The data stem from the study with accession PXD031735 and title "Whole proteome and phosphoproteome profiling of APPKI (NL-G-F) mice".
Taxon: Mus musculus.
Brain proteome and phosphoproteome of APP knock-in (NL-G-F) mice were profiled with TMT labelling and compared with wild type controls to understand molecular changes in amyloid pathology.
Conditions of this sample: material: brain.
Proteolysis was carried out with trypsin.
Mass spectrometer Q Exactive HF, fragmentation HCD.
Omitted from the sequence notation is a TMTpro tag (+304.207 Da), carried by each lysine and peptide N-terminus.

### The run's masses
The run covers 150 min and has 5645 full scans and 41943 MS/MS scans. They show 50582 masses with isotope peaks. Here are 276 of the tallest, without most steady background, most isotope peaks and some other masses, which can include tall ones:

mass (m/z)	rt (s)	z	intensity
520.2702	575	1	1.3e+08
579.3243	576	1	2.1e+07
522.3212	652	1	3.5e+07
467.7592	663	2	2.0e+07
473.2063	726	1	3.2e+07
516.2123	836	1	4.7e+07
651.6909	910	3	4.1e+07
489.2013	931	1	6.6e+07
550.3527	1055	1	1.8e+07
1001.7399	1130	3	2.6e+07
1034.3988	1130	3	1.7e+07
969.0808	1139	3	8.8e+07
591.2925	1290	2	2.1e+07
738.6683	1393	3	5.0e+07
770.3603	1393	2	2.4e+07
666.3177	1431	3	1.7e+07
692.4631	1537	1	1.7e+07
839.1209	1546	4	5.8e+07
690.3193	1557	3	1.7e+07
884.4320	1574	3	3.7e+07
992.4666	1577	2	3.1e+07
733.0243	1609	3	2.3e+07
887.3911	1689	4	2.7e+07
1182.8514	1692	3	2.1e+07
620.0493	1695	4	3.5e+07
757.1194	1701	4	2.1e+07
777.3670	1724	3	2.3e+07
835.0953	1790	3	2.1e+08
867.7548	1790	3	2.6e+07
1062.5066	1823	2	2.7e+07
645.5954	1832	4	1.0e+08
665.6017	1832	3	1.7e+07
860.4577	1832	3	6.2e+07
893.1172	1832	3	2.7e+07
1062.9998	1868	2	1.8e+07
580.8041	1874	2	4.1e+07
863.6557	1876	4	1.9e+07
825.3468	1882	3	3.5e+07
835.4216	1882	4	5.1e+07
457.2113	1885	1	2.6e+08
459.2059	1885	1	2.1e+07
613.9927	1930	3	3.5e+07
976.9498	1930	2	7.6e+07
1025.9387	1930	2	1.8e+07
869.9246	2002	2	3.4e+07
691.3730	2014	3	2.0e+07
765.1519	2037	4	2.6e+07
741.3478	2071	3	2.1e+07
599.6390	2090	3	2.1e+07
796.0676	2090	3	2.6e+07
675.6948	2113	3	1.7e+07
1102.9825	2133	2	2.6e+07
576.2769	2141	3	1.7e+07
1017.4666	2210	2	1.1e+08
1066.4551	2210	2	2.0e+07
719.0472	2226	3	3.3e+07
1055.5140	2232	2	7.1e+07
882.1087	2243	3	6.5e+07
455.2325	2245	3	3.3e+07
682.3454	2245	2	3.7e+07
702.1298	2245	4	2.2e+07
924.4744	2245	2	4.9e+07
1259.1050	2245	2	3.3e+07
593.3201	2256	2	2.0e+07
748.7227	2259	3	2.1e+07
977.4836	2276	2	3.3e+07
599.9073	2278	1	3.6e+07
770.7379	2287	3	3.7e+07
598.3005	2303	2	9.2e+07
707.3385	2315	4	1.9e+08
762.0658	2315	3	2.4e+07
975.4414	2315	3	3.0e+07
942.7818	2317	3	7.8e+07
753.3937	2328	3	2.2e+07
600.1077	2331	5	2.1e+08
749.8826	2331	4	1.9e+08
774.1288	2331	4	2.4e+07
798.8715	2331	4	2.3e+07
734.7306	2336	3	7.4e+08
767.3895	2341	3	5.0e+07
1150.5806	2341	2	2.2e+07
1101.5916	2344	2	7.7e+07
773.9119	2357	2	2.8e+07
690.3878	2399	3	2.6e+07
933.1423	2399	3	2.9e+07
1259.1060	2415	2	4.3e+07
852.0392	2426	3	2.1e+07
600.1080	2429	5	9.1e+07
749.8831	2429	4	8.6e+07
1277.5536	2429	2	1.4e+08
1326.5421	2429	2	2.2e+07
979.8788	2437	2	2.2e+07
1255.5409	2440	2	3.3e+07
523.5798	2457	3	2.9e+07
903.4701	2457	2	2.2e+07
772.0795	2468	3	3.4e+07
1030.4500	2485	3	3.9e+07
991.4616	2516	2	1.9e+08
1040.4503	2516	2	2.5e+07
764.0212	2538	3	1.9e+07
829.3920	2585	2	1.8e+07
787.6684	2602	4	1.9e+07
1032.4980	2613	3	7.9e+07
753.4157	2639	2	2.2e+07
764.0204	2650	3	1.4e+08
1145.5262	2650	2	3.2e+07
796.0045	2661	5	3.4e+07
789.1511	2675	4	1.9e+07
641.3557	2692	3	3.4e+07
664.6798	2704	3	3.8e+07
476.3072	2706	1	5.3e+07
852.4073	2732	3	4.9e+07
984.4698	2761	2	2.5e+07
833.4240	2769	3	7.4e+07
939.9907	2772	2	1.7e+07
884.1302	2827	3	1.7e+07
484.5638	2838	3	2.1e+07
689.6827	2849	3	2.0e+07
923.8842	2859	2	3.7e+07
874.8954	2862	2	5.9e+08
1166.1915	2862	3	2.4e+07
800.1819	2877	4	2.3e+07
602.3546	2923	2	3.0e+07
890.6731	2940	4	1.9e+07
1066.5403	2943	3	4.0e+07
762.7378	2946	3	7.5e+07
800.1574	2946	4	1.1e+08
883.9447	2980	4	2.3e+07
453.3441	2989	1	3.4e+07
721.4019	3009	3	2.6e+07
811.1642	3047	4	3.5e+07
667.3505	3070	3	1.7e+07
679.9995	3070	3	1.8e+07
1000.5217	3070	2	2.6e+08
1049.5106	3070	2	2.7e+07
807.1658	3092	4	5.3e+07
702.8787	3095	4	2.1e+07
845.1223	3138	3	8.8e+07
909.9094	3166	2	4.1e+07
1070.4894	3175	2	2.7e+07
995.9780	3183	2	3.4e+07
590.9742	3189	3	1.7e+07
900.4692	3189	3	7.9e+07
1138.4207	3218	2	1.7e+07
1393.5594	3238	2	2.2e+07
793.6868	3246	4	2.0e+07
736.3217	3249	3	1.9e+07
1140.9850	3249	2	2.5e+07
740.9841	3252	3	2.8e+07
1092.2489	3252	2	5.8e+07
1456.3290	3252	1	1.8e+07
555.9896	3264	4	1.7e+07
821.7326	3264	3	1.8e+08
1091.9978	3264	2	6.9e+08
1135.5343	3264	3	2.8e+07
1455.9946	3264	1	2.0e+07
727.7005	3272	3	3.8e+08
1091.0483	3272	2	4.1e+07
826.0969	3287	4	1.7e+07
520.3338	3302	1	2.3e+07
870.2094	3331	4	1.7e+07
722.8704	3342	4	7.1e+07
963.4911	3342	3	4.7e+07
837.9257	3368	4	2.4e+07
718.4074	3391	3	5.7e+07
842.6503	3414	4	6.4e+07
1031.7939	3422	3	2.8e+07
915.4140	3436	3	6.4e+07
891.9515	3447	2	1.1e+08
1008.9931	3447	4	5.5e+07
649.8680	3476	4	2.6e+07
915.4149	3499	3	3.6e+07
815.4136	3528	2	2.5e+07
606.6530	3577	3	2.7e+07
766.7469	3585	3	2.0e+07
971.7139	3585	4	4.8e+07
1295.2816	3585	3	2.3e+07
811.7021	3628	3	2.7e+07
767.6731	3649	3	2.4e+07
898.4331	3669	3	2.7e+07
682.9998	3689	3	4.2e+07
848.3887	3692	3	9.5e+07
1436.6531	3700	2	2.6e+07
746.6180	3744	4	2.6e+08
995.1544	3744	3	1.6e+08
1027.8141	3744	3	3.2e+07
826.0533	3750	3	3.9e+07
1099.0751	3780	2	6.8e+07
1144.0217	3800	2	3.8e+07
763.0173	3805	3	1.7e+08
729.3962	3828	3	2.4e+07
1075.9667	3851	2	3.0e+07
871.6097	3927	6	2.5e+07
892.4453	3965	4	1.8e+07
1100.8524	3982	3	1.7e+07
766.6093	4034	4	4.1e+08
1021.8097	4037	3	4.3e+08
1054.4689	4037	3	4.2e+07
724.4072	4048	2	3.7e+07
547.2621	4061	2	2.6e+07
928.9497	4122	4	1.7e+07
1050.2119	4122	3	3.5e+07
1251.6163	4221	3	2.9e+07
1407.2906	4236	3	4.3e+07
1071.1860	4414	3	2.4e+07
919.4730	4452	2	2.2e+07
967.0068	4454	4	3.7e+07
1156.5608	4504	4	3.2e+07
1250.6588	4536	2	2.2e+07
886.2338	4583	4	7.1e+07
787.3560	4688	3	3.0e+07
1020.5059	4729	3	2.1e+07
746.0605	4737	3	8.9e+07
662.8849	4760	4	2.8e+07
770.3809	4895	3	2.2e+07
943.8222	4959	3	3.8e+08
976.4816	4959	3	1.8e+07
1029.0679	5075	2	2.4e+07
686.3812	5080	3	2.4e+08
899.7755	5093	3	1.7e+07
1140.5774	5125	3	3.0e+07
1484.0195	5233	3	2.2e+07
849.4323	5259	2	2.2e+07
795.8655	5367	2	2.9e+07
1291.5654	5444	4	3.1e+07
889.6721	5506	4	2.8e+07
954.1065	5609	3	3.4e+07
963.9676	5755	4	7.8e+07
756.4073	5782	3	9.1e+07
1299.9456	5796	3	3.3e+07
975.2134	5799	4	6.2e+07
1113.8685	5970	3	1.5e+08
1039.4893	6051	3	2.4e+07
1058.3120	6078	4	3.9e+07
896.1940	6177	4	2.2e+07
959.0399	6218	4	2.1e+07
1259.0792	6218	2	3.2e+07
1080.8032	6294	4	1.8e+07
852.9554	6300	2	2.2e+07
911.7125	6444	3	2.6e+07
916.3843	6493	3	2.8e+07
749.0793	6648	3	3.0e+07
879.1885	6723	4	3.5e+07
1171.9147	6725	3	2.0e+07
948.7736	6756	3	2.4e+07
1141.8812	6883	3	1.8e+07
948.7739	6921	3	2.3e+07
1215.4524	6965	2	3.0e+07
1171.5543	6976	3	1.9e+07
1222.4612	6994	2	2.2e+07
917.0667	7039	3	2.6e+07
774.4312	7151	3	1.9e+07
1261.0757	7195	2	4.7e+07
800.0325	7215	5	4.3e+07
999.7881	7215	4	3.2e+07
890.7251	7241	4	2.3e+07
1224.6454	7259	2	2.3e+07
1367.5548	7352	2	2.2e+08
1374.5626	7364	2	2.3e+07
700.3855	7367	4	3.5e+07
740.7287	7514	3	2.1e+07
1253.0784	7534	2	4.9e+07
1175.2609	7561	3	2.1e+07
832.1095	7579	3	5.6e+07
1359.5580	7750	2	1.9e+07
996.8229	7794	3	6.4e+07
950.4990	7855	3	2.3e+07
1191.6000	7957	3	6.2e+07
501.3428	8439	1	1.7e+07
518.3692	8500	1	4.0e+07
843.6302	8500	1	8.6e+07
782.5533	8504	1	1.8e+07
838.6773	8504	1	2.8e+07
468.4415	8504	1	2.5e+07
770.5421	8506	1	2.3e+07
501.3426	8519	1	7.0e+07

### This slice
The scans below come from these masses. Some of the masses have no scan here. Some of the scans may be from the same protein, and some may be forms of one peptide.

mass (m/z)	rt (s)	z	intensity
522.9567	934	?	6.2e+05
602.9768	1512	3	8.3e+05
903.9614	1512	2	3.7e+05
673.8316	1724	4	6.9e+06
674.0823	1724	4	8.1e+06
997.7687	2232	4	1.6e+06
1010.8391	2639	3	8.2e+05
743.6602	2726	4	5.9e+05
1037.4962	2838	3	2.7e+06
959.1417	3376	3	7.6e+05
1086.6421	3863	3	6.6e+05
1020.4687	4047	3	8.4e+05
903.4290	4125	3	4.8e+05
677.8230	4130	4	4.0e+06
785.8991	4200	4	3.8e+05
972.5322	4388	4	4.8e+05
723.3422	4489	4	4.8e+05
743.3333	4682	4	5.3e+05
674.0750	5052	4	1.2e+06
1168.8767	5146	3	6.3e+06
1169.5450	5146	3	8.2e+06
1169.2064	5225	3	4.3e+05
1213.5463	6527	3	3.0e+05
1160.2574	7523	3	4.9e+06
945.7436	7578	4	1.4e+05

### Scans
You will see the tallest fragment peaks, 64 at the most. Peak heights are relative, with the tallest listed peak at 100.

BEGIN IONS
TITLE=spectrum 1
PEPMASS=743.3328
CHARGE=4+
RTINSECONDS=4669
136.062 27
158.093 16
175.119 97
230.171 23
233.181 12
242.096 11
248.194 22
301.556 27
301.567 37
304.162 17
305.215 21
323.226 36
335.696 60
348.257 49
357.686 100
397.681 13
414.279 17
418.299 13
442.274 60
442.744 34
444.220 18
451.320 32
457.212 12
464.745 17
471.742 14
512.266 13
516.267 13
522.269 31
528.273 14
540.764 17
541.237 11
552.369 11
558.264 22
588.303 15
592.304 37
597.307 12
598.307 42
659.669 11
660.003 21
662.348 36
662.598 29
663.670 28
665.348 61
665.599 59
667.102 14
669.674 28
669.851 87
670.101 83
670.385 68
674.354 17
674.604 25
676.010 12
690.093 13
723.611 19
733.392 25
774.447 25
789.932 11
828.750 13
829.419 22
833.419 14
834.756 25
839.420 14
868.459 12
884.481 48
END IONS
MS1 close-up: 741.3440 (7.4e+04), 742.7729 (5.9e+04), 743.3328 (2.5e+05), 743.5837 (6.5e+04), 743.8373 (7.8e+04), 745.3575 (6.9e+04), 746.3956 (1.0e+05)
Candidate: HLDVDLDRQS[Phospho]LSS[Phospho]IDRNAS[Phospho]ER (prob. 65%); HLDVDLDRQS[Phospho]LS[Phospho]SIDRNAS[Phospho]ER (prob. 25%); another sequence or form (prob. 10%)
The peaks do not settle the modification site.
Source protein: Brefeldin A-inhibited guanine nucleotide-exchange protein 2 (Arfgef2, A2A5R2)
Annotated peaks (top candidate): 175.119: y1; 304.162: y2; 442.274: b1; 670.385: b3; 335.696: b3(2+); 884.481: b5; 442.744: b5(2+); 158.093: y1-NH3; 444.220: y4-H3PO4; 558.264: y5-H3PO4; 357.686: y6-H3PO4(2+); 471.742: y8-H3PO4(2+); 733.392: b10-H3PO4(2+); 789.932: b11-H3PO4(2+); 414.279: a1; 457.212: int DRNA; 305.215: whole tag

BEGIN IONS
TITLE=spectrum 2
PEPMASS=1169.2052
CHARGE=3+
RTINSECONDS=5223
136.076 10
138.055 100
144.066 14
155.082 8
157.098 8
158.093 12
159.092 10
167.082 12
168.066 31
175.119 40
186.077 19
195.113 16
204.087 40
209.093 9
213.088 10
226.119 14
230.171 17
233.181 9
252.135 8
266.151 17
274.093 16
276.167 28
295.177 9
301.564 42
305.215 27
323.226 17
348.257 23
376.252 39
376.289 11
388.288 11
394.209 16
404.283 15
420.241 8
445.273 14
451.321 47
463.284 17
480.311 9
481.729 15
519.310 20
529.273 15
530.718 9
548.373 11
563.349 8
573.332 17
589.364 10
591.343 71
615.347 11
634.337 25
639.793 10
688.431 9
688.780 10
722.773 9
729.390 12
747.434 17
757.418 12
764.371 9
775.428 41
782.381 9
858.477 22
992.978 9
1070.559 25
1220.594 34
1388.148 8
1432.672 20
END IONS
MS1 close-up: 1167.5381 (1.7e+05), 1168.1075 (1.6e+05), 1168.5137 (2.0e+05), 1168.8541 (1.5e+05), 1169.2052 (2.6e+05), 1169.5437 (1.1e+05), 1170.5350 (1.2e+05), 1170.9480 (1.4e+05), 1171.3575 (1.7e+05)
Candidate: VDN[Deamidated]S[Phospho]SLTGESEPQTRSPDFTNENPLETR (prob. 85%); another sequence or form (prob. 15%)
Source protein: Sodium/potassium-transporting ATPase subunit alpha-1 (Atp1a1, Q8VDN2)
Annotated peaks: 175.119: y1; 276.167: y2; 615.347: y5; 729.390: y6; 1220.594: y10; 1432.672: y12; 404.283: b1; 519.310: b2; 634.337: b3; 158.093: y1-NH3; 992.978: y17-NH3(2+); 376.289: a1; 305.215: whole tag

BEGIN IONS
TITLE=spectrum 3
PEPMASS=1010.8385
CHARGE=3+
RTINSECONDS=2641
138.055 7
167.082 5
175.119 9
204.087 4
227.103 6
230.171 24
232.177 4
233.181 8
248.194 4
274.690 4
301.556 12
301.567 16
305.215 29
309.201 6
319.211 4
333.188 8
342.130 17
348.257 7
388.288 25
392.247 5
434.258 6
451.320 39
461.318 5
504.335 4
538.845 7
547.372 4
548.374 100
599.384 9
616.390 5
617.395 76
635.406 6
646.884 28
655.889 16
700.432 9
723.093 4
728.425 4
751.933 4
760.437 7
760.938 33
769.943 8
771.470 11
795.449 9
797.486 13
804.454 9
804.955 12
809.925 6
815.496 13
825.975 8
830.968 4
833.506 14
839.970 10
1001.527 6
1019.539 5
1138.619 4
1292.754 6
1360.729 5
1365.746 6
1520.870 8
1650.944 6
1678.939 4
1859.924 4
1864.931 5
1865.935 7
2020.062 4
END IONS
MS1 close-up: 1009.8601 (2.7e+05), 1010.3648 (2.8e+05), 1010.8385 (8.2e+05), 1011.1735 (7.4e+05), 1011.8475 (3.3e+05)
Candidate: RKNS[Phospho]TDLDSAPEDPTS[Phospho]PK (prob. 70%); RKNS[Phospho]TDLDSAPEDPT[Phospho]SPK (prob. 20%)
The peaks do not settle the modification site.
Source protein: Protein capicua homolog (Cic, Q924A2)
Annotated peaks (top candidate): 451.320: y1; 548.374: y2; 274.690: y2(2+); 461.318: b1; 504.335: b3(2+); 809.925: b8(2+); 617.395: y3-H3PO4; 309.201: y3-H3PO4(2+); 815.496: y5-H3PO4; 538.845: b4-H3PO4(2+); 1292.754: b6-H3PO4; 646.884: b6-H3PO4(2+); 1520.870: b8-H3PO4; 760.938: b8-H3PO4(2+); 804.454: b9-H3PO4(2+); 1678.939: b10-H3PO4; 839.970: b10-H3PO4(2+); 2020.062: b13-H3PO4; 227.103: int PE; 342.130: int PED; 305.215: whole tag; 804.955: b9-H3PO4(2+) iso1

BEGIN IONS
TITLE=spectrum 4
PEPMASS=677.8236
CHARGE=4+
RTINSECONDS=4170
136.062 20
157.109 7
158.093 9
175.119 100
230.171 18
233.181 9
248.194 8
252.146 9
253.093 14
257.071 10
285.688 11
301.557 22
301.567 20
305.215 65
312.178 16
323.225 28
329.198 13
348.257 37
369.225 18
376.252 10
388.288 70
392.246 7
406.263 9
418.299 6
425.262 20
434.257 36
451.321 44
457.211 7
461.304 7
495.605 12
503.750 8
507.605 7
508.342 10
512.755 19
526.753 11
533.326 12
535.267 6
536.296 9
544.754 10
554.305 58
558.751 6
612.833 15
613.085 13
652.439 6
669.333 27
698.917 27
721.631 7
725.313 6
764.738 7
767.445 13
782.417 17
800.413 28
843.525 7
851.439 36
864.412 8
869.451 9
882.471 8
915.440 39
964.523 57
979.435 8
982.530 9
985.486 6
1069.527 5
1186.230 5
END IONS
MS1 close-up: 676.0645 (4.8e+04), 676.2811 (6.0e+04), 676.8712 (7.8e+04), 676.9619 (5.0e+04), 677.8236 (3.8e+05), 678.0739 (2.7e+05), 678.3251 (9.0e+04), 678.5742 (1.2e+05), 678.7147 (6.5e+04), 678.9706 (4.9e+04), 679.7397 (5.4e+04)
Candidate: EVS[Phospho]M[Oxidation]DDHKLS[Phospho]LDELHR (prob. 99%)
Source protein: Sodium/potassium-transporting ATPase subunit alpha-1 (Atp1a1, Q8VDN2)
Annotated peaks: 175.119: y1; 312.178: y2; 425.262: y3; 554.305: y4; 669.333: y5; 782.417: y6; 434.257: b1; 533.326: b2; 157.109: y1-H2O; 158.093: y1-NH3; 536.296: y4-H2O; 851.439: y7-H3PO4; 964.523: y8-H3PO4; 698.917: y9-H3PO4(2+); 767.445: y10-H3PO4(2+); 882.471: y12-H3PO4(2+); 864.412: b5-H3PO4; 979.435: b6-H3PO4; 558.751: b7-H3PO4(2+); 406.263: a1; 253.093: int DH; 305.215: whole tag

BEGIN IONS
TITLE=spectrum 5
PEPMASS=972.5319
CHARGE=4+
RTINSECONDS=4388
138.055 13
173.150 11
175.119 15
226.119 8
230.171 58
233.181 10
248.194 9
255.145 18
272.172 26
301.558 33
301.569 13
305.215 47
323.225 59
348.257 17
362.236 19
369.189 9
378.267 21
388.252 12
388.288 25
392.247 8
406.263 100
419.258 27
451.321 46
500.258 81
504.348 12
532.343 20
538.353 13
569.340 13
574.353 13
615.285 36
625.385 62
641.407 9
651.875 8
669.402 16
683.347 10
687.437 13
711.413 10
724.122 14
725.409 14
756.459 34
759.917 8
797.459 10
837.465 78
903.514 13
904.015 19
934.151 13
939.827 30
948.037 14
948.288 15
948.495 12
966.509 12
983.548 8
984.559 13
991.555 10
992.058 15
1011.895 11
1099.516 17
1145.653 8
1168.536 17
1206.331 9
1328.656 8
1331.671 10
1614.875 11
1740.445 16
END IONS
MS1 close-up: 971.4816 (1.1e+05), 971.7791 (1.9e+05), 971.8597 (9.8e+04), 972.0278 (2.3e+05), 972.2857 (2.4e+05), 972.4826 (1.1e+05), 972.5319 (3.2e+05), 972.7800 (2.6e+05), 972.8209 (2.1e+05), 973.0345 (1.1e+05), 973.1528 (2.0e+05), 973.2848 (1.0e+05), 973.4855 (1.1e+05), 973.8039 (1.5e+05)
Candidate: TPALS[Phospho]PQRPLTTQQPQSGTLKEPDSSK selected as M+2 (prob. 90%)
Source protein: Synapsin-2 (Syn2, Q64332)
Annotated peaks: 451.321: y1; 538.353: y2; 625.385: y3; 837.465: y5; 966.509: y6; 991.555: y13(2+); 406.263: b1; 574.353: b3; 687.437: b4; 948.495: y6-H2O; 569.340: b8-H3PO4(2+); 903.514: b14-H3PO4(2+); 378.267: a1; 305.215: whole tag; 904.015: b14-H3PO4(2+) iso1; 992.058: y13(2+) iso1

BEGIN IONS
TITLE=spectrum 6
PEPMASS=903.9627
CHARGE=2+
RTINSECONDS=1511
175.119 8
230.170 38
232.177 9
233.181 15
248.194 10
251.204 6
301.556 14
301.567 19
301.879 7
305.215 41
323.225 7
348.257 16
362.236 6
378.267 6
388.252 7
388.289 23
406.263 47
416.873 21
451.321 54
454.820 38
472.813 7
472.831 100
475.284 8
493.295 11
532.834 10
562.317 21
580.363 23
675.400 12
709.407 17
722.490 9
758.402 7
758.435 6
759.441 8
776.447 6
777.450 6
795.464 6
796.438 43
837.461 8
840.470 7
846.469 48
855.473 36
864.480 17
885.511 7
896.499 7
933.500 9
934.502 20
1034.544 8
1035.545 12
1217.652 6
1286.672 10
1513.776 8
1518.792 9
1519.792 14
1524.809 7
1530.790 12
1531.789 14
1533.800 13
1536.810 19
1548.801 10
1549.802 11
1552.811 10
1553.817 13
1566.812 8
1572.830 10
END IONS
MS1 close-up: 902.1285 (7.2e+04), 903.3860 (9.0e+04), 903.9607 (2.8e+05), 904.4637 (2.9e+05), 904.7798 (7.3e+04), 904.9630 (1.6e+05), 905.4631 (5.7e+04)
Candidate: TSS[Phospho]LTHSEEK (prob. 95%)
Source protein: Ran-binding protein 3 (Ranbp3, Q9CT10)
Annotated peaks: 451.321: y1; 580.363: y2; 709.407: y3; 796.438: y4; 933.500: y5; 1034.544: y6; 406.263: b1; 493.295: b2; 475.284: b2-H2O; 562.317: b3-H3PO4; 675.400: b4-H3PO4; 776.447: b5-H3PO4; 378.267: a1; 305.215: whole tag; 777.450: b5-H3PO4 iso1

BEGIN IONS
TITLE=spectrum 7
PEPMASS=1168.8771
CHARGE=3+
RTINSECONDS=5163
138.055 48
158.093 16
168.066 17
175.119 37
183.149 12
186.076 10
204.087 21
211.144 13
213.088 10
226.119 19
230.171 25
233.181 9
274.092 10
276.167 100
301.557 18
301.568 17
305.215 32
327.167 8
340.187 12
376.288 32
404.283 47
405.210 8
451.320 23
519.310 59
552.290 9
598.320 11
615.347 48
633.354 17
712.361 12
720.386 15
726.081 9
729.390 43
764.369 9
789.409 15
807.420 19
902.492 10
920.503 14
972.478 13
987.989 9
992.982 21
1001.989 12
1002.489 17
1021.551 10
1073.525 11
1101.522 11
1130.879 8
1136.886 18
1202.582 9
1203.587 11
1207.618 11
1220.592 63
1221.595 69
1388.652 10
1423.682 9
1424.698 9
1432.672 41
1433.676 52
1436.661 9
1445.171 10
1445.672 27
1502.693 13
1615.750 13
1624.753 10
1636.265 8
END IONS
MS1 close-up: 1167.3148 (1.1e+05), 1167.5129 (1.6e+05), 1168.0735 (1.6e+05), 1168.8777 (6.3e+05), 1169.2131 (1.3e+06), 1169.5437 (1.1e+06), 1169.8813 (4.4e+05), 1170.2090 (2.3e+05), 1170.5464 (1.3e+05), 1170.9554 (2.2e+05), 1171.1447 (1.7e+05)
Relative to scan 2, this peptide measures about 0.98 Da lighter. Recurring here: that scan's b1, b2, y1, y2, y5, y6, y10 and y12. Shifted by that mass: that scan's b3 to 633.354.
Candidate: VDNSSLTGESEPQTRS[Phospho]PDFTNENPLETR (prob. 80%); VDNSSLTGES[Phospho]EPQTRSPDFTNENPLETR (prob. 10%); VDNSSLTGESEPQT[Phospho]RSPDFTNENPLETR (prob. 5%)
The peaks do not settle the modification site.
Source protein: Sodium/potassium-transporting ATPase subunit alpha-1 (Atp1a1, Q8VDN2)
Annotated peaks (top candidate): 175.119: y1; 276.167: y2; 405.210: y3; 615.347: y5; 729.390: y6; 972.478: y8; 1073.525: y9; 1220.592: y10; 1432.672: y12; 404.283: b1; 519.310: b2; 633.354: b3; 720.386: b4; 807.420: b5; 920.503: b6; 1021.551: b7; 1207.618: b9; 1423.682: b11; 158.093: y1-NH3; 598.320: y5-NH3; 712.361: y6-NH3; 1202.582: y10-H2O; 789.409: b5-H2O; 902.492: b6-H2O; 987.989: b16-H3PO4(2+); 1445.171: b24-H3PO4(2+); 376.288: a1; 183.149: int PL-CO; 211.144: int PL; 213.088: int PD; 226.119: int PQ; 327.167: int PQT; 340.187: int PLE; 305.215: whole tag; 1203.587: y10-H2O iso1; 1221.595: y10 iso1; 1433.676: y12 iso1; 1445.672: b24-H3PO4(2+) iso1

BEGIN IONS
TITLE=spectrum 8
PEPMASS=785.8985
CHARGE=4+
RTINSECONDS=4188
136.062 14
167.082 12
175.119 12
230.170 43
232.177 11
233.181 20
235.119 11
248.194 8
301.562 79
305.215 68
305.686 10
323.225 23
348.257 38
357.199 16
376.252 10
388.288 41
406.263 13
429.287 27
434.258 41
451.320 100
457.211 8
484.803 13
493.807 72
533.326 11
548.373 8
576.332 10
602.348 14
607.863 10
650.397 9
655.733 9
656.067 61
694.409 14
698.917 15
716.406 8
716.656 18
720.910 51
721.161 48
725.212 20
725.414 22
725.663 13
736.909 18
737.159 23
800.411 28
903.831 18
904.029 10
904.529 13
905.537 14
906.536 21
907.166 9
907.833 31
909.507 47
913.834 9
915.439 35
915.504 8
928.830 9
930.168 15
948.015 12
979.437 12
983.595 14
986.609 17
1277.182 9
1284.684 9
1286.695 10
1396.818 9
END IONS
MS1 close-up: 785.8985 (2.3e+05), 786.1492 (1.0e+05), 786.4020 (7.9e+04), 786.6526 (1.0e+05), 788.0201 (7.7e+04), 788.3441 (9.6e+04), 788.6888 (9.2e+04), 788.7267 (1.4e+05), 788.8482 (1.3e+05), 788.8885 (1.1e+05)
Compared with scan 4, this peptide measures about 432.30 Da heavier. Shared peaks include scan 4's b1 and b2. Moved by the same mass: that scan's y4 to 986.609 (y5 here).
Candidate: EVS[Phospho]M[Oxidation]DDHKLS[Phospho]LDELHRK (prob. 99%)
Source protein: Sodium/potassium-transporting ATPase subunit alpha-1 (Atp1a1, Q8VDN2)
Annotated peaks: 451.320: y1; 429.287: y4(2+); 986.609: y5; 493.807: y5(2+); 607.863: y7(2+); 434.258: b1; 533.326: b2; 484.803: y5-H2O(2+); 1396.818: y9-H3PO4; 698.917: y9-H3PO4(2+); 983.595: y11-H3PO4(2+); 602.348: b3-H3PO4; 979.437: b6-H3PO4; 406.263: a1; 305.215: whole tag

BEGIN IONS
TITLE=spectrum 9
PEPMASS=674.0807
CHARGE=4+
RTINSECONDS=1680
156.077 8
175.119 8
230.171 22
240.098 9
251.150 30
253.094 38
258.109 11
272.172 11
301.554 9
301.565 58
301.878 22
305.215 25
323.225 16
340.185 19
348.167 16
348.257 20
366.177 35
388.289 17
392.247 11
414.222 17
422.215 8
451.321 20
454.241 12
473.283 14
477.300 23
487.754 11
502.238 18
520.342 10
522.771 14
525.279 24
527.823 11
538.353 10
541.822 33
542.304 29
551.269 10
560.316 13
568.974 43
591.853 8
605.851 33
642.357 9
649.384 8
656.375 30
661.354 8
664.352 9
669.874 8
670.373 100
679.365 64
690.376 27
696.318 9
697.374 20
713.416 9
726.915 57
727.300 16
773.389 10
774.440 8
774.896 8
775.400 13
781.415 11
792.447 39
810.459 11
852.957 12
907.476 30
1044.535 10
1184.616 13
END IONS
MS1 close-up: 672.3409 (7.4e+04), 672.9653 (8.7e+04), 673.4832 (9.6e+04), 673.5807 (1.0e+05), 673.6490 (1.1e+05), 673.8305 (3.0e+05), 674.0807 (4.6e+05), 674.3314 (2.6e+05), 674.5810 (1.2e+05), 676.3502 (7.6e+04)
Candidate: none found

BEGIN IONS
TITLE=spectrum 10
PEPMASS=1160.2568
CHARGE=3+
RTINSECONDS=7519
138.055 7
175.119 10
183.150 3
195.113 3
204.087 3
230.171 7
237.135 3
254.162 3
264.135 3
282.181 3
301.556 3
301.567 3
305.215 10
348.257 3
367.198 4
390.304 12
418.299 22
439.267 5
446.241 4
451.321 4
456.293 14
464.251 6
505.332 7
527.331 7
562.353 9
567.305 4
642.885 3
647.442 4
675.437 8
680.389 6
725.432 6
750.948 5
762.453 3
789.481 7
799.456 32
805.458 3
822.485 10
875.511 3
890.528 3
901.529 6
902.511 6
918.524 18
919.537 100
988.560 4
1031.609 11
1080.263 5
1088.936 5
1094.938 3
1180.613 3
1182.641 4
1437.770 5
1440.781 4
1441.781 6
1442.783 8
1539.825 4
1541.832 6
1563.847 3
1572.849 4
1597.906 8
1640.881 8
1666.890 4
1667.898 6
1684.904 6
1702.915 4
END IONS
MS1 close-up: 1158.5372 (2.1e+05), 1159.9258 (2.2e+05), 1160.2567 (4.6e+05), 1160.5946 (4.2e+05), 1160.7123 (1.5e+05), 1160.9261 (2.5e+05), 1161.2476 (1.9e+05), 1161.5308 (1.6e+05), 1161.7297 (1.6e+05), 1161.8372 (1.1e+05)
Candidate: LSGINEIPRPFS[Phospho]PPVTSNTS[Phospho]PPPTAPLAR selected as M+1 (prob. 90%)
Source protein: F-BAR domain only protein 2 (Fcho2, Q3UQN2)
Annotated peaks: 175.119: y1; 456.293: y4; 527.331: y5; 725.432: y7; 822.485: y8; 919.537: y9; 418.299: b1; 505.332: b2; 562.353: b3; 675.437: b4; 789.481: b5; 918.524: b6; 1031.609: b7; 642.885: b9(2+); 439.267: y4-NH3; 805.458: y8-NH3; 901.529: y9-H2O; 902.511: y9-NH3; 988.560: y10-H3PO4; 1684.904: y17-H3PO4; 1597.906: b12-H3PO4; 799.456: b12-H3PO4(2+); 390.304: a1; 647.442: a4; 890.528: a6; 195.113: int PP; 254.162: int PR; 282.181: int APL; 367.198: int PPTA; 464.251: int PPPTA; 305.215: whole tag

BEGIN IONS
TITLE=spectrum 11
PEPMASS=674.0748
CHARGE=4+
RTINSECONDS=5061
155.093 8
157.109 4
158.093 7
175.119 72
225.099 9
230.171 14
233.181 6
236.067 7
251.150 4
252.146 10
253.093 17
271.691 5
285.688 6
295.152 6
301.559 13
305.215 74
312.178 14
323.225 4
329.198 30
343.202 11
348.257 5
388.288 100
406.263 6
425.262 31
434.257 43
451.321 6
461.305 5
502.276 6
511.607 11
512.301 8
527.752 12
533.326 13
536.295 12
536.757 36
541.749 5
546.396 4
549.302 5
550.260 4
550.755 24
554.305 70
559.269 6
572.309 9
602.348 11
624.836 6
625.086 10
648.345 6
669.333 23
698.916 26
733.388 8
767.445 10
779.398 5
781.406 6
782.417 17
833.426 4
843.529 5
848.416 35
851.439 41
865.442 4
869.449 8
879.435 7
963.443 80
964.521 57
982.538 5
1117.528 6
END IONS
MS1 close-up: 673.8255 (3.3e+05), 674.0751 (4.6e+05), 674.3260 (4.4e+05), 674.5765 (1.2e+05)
Candidate: EVS[Phospho]MDDHKLS[Phospho]LDELHR selected as M+1 (prob. 99%)
Source protein: Sodium/potassium-transporting ATPase subunit alpha-1 (Atp1a1, Q8VDN2)
Annotated peaks: 175.119: y1; 312.178: y2; 425.262: y3; 554.305: y4; 669.333: y5; 782.417: y6; 434.257: b1; 533.326: b2; 157.109: y1-H2O; 158.093: y1-NH3; 295.152: y2-NH3; 536.295: y4-H2O; 851.439: y7-H3PO4; 964.521: y8-H3PO4; 698.916: y9-H3PO4(2+); 767.445: y10-H3PO4(2+); 865.442: y11-NH3(2+); 602.348: b3-H3PO4; 733.388: b4-H3PO4; 848.416: b5-H3PO4; 963.443: b6-H3PO4; 550.755: b7-H3PO4(2+); 406.263: a1; 225.099: int DH-CO; 251.150: int LH; 253.093: int DH; 546.396: int KL; 305.215: whole tag

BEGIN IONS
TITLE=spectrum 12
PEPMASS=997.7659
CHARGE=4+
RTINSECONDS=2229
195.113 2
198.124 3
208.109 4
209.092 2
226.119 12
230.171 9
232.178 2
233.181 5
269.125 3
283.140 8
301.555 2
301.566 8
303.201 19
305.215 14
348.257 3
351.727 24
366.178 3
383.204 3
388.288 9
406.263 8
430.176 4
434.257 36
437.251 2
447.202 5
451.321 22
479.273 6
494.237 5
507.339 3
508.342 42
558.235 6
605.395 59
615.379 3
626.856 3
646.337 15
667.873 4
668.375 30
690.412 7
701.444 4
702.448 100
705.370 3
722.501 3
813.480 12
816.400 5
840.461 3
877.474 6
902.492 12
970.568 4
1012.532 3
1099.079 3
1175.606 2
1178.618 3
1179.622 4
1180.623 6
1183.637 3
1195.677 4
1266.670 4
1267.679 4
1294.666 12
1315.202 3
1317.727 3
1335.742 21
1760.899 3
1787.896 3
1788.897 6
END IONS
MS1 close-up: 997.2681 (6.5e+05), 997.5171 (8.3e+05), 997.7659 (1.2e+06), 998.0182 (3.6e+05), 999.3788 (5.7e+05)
Candidate: EPDSSKT[Phospho]PPQRPPPQGGPGQPQGM[Oxidation]QPPGK selected as M+2 (prob. 55%); EPDSSKT[Phospho]PPQRPPPQGGPGQPQGM[Oxidation]Q[Deamidated]PPGK selected as M+1 (prob. 15%); EPDSSKT[Phospho]PPQRPPPQGGPGQPQ[Deamidated]GM[Oxidation]QPPGK selected as M+1 (prob. 10%); another sequence or form (prob. 20%)
A deamidated peptide is hard to tell from a heavier isotope of the unmodified one.
Source protein: Synapsin-2 (Syn2, Q64332), if the peptide is right
Annotated peaks (top candidate): 451.321: y1; 508.342: y2; 605.395: y3; 303.201: y3(2+); 702.448: y4; 351.727: y4(2+); 434.257: b1; 646.337: b3; 626.856: b6(2+); 813.480: y5-NH3; 970.568: y7-CH4SO; 1195.677: y9-CH4SO; 1335.742: b7-H3PO4; 668.375: b7-H3PO4(2+); 1315.202: b20-H3PO4(2+); 406.263: a1; 195.113: int PP; 198.124: int PQ-CO; 226.119: int PQ; 269.125: int GGPG; 283.140: int PQG; 430.176: int PQGM[Oxidation]; 479.273: int PPQR; 494.237: int PQGGPG; 558.235: int PQGM[Oxidation]Q; 305.215: whole tag

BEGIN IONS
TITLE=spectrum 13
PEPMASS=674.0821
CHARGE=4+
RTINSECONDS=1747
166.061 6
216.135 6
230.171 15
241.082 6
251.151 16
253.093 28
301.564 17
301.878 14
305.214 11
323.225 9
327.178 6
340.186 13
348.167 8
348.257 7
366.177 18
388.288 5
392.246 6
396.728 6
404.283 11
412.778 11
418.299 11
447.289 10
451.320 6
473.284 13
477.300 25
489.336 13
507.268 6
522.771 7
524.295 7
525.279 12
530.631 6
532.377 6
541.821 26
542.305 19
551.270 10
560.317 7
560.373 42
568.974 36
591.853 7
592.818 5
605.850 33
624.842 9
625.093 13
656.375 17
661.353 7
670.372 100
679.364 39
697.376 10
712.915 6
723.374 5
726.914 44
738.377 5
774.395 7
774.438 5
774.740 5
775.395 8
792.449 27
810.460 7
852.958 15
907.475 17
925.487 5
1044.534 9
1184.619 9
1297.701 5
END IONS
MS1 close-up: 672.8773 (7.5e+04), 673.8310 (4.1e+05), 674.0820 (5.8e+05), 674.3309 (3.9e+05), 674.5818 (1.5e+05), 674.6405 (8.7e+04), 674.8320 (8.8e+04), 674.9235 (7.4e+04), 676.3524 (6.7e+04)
Candidate: none found

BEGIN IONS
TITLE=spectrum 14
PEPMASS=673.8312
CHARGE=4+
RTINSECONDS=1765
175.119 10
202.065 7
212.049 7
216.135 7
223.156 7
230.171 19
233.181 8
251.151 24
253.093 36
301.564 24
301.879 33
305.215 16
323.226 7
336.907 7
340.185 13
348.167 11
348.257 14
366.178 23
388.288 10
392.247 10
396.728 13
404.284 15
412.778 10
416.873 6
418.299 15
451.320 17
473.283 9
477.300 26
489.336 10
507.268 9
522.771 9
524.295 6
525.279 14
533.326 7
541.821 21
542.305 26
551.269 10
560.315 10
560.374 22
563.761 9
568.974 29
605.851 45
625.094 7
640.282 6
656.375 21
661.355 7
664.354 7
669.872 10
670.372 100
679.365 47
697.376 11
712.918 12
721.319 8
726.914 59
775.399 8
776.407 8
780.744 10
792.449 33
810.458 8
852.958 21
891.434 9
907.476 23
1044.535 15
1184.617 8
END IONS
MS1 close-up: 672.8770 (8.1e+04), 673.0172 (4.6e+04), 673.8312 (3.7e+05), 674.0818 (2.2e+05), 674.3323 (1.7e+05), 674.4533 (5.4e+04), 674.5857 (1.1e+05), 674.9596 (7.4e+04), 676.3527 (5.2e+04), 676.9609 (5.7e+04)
Candidate: unidentified

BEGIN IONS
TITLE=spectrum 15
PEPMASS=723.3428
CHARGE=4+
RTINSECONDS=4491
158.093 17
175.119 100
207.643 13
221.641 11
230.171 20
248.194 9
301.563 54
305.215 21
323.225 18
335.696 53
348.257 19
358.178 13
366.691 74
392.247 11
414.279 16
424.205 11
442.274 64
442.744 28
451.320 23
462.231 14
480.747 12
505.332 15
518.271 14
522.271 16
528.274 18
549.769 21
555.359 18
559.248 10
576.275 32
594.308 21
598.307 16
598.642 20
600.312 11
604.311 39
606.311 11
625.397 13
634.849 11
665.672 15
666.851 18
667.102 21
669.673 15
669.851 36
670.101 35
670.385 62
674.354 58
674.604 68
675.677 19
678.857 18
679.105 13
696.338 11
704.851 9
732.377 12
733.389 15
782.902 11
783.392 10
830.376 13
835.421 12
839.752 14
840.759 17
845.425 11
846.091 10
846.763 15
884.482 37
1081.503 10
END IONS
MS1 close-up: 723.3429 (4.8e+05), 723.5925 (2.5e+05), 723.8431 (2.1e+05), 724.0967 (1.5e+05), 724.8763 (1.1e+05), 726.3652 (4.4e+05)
Candidate: HLDVDLDRQS[Phospho]LSS[Phospho]IDRNASER (prob. 60%); HLDVDLDRQS[Phospho]LS[Phospho]SIDRNASER (prob. 30%); HLDVDLDRQSLS[Phospho]S[Phospho]IDRNASER (prob. 5%)
The peaks do not settle the modification site.
Source protein: Brefeldin A-inhibited guanine nucleotide-exchange protein 2 (Arfgef2, A2A5R2)
Annotated peaks (top candidate): 175.119: y1; 462.231: y4; 576.275: y5; 732.377: y6; 366.691: y6(2+); 424.205: y7(2+); 480.747: y8(2+); 442.274: b1; 221.641: b1(2+); 555.359: b2; 670.385: b3; 335.696: b3(2+); 884.482: b5; 442.744: b5(2+); 634.849: b8(2+); 158.093: y1-NH3; 559.248: y5-NH3; 358.178: y6-NH3(2+); 830.376: y7-NH3; 733.389: b10-H3PO4(2+); 414.279: a1; 305.215: whole tag

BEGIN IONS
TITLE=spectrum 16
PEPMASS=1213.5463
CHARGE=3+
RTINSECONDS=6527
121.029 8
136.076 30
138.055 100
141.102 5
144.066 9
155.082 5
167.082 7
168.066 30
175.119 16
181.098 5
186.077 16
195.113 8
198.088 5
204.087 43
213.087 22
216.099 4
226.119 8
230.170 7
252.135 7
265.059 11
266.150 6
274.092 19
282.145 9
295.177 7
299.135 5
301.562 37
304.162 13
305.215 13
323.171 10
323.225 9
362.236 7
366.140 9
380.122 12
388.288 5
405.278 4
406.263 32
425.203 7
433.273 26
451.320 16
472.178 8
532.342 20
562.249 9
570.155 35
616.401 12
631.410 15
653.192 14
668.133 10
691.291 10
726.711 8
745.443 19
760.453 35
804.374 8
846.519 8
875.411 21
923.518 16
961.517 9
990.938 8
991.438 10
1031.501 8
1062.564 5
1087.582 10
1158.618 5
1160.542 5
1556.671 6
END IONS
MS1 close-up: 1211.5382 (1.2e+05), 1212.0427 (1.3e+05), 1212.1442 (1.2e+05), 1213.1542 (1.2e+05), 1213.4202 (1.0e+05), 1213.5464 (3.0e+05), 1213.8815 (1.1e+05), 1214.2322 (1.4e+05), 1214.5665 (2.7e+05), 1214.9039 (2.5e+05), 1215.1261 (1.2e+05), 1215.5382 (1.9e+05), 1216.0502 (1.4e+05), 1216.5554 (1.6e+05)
Candidate: TPLESETQS[Phospho]IAPPTES[Phospho]SEEEGVALEEEER selected as M+1 (prob. 25%); TPLESETQS[Phospho]IAPPTESS[Phospho]EEEGVALEEEER selected as M+1 (prob. 25%); TPLESETQS[Phospho]IAPPT[Phospho]ESSEEEGVALEEEER selected as M+1 (prob. 20%); TPLESETQSIAPPTES[Phospho]S[Phospho]EEEGVALEEEER selected as M+1 (prob. 5%); another sequence or form (prob. 25%)
The peaks do not settle the modification site.
Source protein: Brevican core protein (Bcan, Q61361), if the peptide is right
Annotated peaks (top candidate): 175.119: y1; 304.162: y2; 562.249: y4; 691.291: y5; 804.374: y6; 875.411: y7; 1031.501: y9; 1160.542: y10; 406.263: b1; 616.401: b3; 745.443: b4; 961.517: b6; 1062.564: b7; 305.215: whole tag

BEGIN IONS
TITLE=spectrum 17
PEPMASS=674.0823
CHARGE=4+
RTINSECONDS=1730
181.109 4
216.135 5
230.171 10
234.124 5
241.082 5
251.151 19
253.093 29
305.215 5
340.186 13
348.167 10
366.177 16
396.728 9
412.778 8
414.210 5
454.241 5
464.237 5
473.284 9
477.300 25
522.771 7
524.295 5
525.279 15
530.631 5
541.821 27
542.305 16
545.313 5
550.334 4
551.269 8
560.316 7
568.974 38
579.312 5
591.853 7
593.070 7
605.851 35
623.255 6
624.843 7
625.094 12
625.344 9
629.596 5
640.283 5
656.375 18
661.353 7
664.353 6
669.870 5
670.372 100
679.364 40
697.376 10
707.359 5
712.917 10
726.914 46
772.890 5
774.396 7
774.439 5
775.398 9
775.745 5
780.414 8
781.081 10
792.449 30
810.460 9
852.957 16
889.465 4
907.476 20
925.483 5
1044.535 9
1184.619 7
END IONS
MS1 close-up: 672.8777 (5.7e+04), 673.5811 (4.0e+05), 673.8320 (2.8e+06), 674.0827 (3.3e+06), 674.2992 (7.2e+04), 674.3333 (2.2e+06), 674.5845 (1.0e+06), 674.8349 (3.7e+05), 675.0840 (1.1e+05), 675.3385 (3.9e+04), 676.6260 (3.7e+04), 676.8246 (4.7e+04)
Candidate: no peptide assigned

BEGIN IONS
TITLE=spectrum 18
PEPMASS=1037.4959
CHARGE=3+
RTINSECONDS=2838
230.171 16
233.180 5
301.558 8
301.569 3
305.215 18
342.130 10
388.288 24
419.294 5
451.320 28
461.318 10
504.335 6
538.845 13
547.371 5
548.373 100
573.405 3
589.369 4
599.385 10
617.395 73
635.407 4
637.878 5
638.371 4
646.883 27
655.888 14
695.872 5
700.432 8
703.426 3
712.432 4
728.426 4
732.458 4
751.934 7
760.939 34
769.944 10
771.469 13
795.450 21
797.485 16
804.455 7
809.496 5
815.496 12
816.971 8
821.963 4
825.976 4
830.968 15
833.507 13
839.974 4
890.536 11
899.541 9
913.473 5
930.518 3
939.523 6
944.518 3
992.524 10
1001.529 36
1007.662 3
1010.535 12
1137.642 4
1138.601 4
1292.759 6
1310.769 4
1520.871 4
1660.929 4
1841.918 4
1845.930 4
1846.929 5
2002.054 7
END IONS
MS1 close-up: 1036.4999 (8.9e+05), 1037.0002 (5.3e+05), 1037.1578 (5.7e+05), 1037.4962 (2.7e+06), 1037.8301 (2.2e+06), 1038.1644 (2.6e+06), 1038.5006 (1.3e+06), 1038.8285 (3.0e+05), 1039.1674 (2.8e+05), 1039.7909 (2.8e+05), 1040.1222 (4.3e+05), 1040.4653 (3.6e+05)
Candidate: unknown

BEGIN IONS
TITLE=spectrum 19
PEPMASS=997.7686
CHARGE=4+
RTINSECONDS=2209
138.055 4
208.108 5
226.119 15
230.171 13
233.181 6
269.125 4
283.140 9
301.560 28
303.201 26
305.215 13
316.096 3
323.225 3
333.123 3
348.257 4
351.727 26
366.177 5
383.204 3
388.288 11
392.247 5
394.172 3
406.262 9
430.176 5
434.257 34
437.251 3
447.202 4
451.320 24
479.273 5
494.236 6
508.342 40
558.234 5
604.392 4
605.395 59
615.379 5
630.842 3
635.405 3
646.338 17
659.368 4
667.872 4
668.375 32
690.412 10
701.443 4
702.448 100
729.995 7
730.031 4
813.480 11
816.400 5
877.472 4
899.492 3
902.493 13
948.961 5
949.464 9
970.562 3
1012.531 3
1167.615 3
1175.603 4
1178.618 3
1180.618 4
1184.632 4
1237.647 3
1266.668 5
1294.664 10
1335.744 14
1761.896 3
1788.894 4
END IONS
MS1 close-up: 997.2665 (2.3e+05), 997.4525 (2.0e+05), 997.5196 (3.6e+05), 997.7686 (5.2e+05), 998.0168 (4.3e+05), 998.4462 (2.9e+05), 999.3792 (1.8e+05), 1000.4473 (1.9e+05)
Candidate: EPDSSKT[Phospho]PPQRPPPQGGPGQPQGM[Oxidation]QPPGK selected as M+2 (prob. 60%); EPDS[Phospho]SKTPPQRPPPQGGPGQPQGM[Oxidation]QPPGK selected as M+2 (prob. 15%); EPDSS[Phospho]KTPPQRPPPQGGPGQPQGM[Oxidation]QPPGK selected as M+2 (prob. 15%)
The peaks do not settle the modification site.
Source protein: Synapsin-2 (Syn2, Q64332)
Annotated peaks (top candidate): 451.320: y1; 508.342: y2; 605.395: y3; 303.201: y3(2+); 702.448: y4; 351.727: y4(2+); 434.257: b1; 646.338: b3; 813.480: y5-NH3; 970.562: y7-CH4SO; 1335.744: b7-H3PO4; 668.375: b7-H3PO4(2+); 406.262: a1; 226.119: int PQ; 269.125: int GGPG; 283.140: int PQG; 333.123: int QGM[Oxidation]; 430.176: int PQGM[Oxidation]; 479.273: int PPQR; 494.236: int PQGGPG; 558.234: int PQGM[Oxidation]Q; 305.215: whole tag

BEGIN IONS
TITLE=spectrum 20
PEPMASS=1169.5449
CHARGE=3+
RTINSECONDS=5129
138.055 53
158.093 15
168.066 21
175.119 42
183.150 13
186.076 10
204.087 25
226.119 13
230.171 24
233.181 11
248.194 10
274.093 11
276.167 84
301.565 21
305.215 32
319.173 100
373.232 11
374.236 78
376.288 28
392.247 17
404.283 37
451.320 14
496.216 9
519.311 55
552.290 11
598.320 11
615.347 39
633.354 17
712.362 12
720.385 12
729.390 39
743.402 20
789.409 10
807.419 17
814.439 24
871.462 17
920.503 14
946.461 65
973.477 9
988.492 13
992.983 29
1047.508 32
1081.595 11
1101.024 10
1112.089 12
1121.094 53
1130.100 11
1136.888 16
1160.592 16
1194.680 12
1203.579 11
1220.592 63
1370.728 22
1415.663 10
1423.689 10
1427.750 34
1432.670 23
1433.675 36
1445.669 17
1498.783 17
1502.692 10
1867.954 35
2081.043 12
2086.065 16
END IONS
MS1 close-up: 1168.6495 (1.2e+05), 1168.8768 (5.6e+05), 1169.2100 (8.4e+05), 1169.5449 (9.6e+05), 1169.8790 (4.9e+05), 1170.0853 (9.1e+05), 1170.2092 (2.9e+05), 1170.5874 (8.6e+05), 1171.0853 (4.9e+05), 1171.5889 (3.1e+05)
Candidate: VDNSSLTGESEPQTRS[Phospho]PDFTNENPLETR selected as M+2 (prob. 60%); VDNSSLTGESEPQT[Phospho]RSPDFTNENPLETR selected as M+2 (prob. 15%); VDNSSLT[Phospho]GESEPQTRSPDFTNENPLETR selected as M+2 (prob. 5%); another sequence or form (prob. 20%)
The peaks do not settle the modification site.
Source protein: Sodium/potassium-transporting ATPase subunit alpha-1 (Atp1a1, Q8VDN2)
Annotated peaks (top candidate): 175.119: y1; 276.167: y2; 615.347: y5; 729.390: y6; 1220.592: y10; 1432.670: y12; 404.283: b1; 519.311: b2; 633.354: b3; 720.385: b4; 807.419: b5; 920.503: b6; 1423.689: b11; 158.093: y1-NH3; 598.320: y5-NH3; 712.362: y6-NH3; 789.409: b5-H2O; 376.288: a1; 305.215: whole tag; 1433.675: y12 iso1

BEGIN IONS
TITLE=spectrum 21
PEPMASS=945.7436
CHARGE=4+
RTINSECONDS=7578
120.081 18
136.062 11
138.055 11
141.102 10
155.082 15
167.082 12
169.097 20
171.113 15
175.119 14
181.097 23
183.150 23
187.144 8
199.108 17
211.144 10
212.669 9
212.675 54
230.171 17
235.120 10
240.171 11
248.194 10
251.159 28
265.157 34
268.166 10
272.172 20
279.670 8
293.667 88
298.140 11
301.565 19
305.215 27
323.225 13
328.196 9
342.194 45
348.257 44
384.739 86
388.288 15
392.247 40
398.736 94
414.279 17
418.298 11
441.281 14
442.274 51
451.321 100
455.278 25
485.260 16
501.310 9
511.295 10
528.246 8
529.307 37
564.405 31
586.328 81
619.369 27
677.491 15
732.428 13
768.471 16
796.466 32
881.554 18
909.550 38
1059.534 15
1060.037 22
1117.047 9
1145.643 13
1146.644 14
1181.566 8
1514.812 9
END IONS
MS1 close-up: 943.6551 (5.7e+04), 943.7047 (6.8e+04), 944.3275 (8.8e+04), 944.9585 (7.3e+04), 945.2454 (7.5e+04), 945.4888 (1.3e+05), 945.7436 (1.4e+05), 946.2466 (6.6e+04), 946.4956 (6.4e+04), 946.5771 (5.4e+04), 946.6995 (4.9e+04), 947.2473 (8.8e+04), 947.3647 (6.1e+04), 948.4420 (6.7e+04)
Candidate: HPPSYT[Phospho]LPLS[Phospho]PVLSPTLPAEAPTTQVPHLPR selected as M+2 (prob. 15%); HPPS[Phospho]YTLPLS[Phospho]PVLSPTLPAEAPTTQVPHLPR selected as M+2 (prob. 10%); another sequence or form (prob. 75%)
The peaks do not settle the modification site.
Source protein: mRNA-decapping enzyme 1A (Dcp1a, Q91YD3), if the peptide is right
Annotated peaks (top candidate): 175.119: y1; 272.172: y2; 619.369: y5; 1145.643: y10; 442.274: b1; 485.260: b6-H3PO4(2+); 414.279: a1; 305.215: whole tag; 1146.644: y10 iso1

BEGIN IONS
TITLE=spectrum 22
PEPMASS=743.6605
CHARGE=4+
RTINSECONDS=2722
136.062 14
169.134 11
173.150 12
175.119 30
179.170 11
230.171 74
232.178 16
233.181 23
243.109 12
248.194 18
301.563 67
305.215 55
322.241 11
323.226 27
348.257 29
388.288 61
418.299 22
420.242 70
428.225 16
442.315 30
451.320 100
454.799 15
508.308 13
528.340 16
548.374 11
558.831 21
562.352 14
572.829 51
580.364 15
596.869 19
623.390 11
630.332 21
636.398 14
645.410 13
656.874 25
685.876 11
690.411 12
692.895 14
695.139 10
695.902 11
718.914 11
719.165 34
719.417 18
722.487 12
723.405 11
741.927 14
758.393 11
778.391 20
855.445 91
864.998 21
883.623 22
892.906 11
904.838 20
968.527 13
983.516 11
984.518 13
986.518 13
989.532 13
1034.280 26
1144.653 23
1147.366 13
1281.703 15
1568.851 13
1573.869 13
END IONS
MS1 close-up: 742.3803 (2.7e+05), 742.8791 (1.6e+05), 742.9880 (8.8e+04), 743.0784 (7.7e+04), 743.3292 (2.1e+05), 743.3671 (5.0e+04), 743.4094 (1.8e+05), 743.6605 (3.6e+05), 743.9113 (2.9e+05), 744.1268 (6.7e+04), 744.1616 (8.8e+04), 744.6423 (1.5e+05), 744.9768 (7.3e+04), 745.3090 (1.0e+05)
Candidate: DKYEPAAVS[Phospho]EHGDKK selected as M+1 (prob. 99%)
Source protein: Sodium/potassium-transporting ATPase subunit alpha-1 (Atp1a1, Q8VDN2)
Annotated peaks: 451.320: y1; 883.623: y2; 442.315: y2(2+); 528.340: y4(2+); 596.869: y5(2+); 420.242: b1; 508.308: b3(2+); 1144.653: b4; 572.829: b4(2+); 656.874: b6(2+); 741.927: b8(2+); 695.902: y7-H3PO4(2+); 864.998: y11-H3PO4(2+); 718.914: p-H3PO4(4+); 305.215: whole tag; 719.165: p-H3PO4(4+) iso1; 719.417: p-H3PO4(4+) iso2

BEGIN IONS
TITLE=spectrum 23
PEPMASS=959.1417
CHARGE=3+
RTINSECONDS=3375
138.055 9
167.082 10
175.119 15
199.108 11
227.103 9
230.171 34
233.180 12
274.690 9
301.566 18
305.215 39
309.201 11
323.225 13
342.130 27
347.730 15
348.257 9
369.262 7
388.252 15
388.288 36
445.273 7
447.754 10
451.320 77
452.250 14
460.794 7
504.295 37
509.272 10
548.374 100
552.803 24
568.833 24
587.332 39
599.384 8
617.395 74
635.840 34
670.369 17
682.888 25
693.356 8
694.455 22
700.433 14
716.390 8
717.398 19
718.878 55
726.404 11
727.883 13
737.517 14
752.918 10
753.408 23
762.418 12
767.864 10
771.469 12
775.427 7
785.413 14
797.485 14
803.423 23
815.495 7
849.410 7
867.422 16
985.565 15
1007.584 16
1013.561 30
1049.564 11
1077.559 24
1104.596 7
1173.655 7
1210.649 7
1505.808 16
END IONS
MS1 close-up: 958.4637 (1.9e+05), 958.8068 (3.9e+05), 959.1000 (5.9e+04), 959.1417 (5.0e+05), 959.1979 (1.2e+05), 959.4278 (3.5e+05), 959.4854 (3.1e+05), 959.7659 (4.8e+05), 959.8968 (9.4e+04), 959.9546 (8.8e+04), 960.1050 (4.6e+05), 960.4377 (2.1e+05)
Candidate: KNS[Phospho]TDLDSAPEDPTS[Phospho]PK selected as M+1 (prob. 75%); KNST[Phospho]DLDSAPEDPTS[Phospho]PK selected as M+1 (prob. 5%); another sequence or form (prob. 20%)
The peaks do not settle the modification site.
Source protein: Protein capicua homolog (Cic, Q924A2), if the peptide is right
Annotated peaks (top candidate): 451.320: y1; 548.374: y2; 274.690: y2(2+); 737.517: b1; 369.262: b1(2+); 617.395: y3-H3PO4; 309.201: y3-H3PO4(2+); 815.495: y5-H3PO4; 460.794: b3-H3PO4(2+); 568.833: b5-H3PO4(2+); 682.888: b7-H3PO4(2+); 726.404: b8-H3PO4(2+); 342.130: int PED; 305.215: whole tag

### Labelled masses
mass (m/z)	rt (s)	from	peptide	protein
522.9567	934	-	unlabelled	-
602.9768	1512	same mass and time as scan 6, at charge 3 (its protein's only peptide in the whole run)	TSS[Phospho]LTHSEEK	Ranbp3 (rests on one peptide)
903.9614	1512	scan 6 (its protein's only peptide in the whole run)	TSS[Phospho]LTHSEEK	Ranbp3 (rests on one peptide)
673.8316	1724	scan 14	unlabelled	-
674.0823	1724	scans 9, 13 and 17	unlabelled	-
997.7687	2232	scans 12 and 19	EPDSSKT[Phospho]PPQRPPPQGGPGQPQGM[Oxidation]QPPGK selected as M+2 (site uncertain)	Syn2
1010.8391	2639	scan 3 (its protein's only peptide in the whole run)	RKNS[Phospho]TDLDSAPEDPTS[Phospho]PK (site uncertain)	Cic (rests on one peptide)
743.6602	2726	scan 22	DKYEPAAVS[Phospho]EHGDKK selected as M+1	Atp1a1
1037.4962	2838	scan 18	unlabelled	-
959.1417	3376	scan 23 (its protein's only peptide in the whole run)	KNS[Phospho]TDLDSAPEDPTS[Phospho]PK selected as M+1 (uncertain)	Cic, if the peptide is right (rests on one peptide)
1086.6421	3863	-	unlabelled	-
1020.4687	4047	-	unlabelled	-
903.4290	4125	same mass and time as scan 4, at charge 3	EVS[Phospho]M[Oxidation]DDHKLS[Phospho]LDELHR	Atp1a1
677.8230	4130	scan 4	EVS[Phospho]M[Oxidation]DDHKLS[Phospho]LDELHR	Atp1a1
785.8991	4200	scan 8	EVS[Phospho]M[Oxidation]DDHKLS[Phospho]LDELHRK	Atp1a1
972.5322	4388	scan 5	TPALS[Phospho]PQRPLTTQQPQSGTLKEPDSSK selected as M+2	Syn2
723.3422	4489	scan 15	HLDVDLDRQS[Phospho]LSS[Phospho]IDRNASER (site uncertain)	Arfgef2
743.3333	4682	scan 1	HLDVDLDRQS[Phospho]LSS[Phospho]IDRNAS[Phospho]ER (site uncertain)	Arfgef2
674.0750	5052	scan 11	EVS[Phospho]MDDHKLS[Phospho]LDELHR selected as M+1	Atp1a1
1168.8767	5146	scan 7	VDNSSLTGESEPQTRS[Phospho]PDFTNENPLETR (site uncertain)	Atp1a1
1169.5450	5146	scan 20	VDNSSLTGESEPQTRS[Phospho]PDFTNENPLETR selected as M+2 (site uncertain)	Atp1a1
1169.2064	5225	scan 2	VDN[Deamidated]S[Phospho]SLTGESEPQTRSPDFTNENPLETR	Atp1a1
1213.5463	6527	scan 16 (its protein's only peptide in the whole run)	TPLESETQS[Phospho]IAPPTES[Phospho]SEEEGVALEEEER selected as M+1 (only a guess)	Bcan, if the peptide is right (rests on one peptide)
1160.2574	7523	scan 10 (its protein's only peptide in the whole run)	LSGINEIPRPFS[Phospho]PPVTSNTS[Phospho]PPPTAPLAR selected as M+1	Fcho2 (rests on one peptide)
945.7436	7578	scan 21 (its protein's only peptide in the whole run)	HPPSYT[Phospho]LPLS[Phospho]PVLSPTLPAEAPTTQVPHLPR selected as M+2 (only a guess)	Dcp1a, if the peptide is right (rests on one peptide)

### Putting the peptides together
- Scans 2, 4, 7, 8, 11, 20 and 22: 4 peptides of Sodium/potassium-transporting ATPase subunit alpha-1 (Atp1a1, Q8VDN2). These scans cover residues 8-22, 38-54 and 213-240 of its 1023 residues.
- Scans 5 and 19: 2 peptides of Synapsin-2 (Syn2, Q64332). These scans cover residues 422-471 of its 586 residues. Scan 12 may belong here too.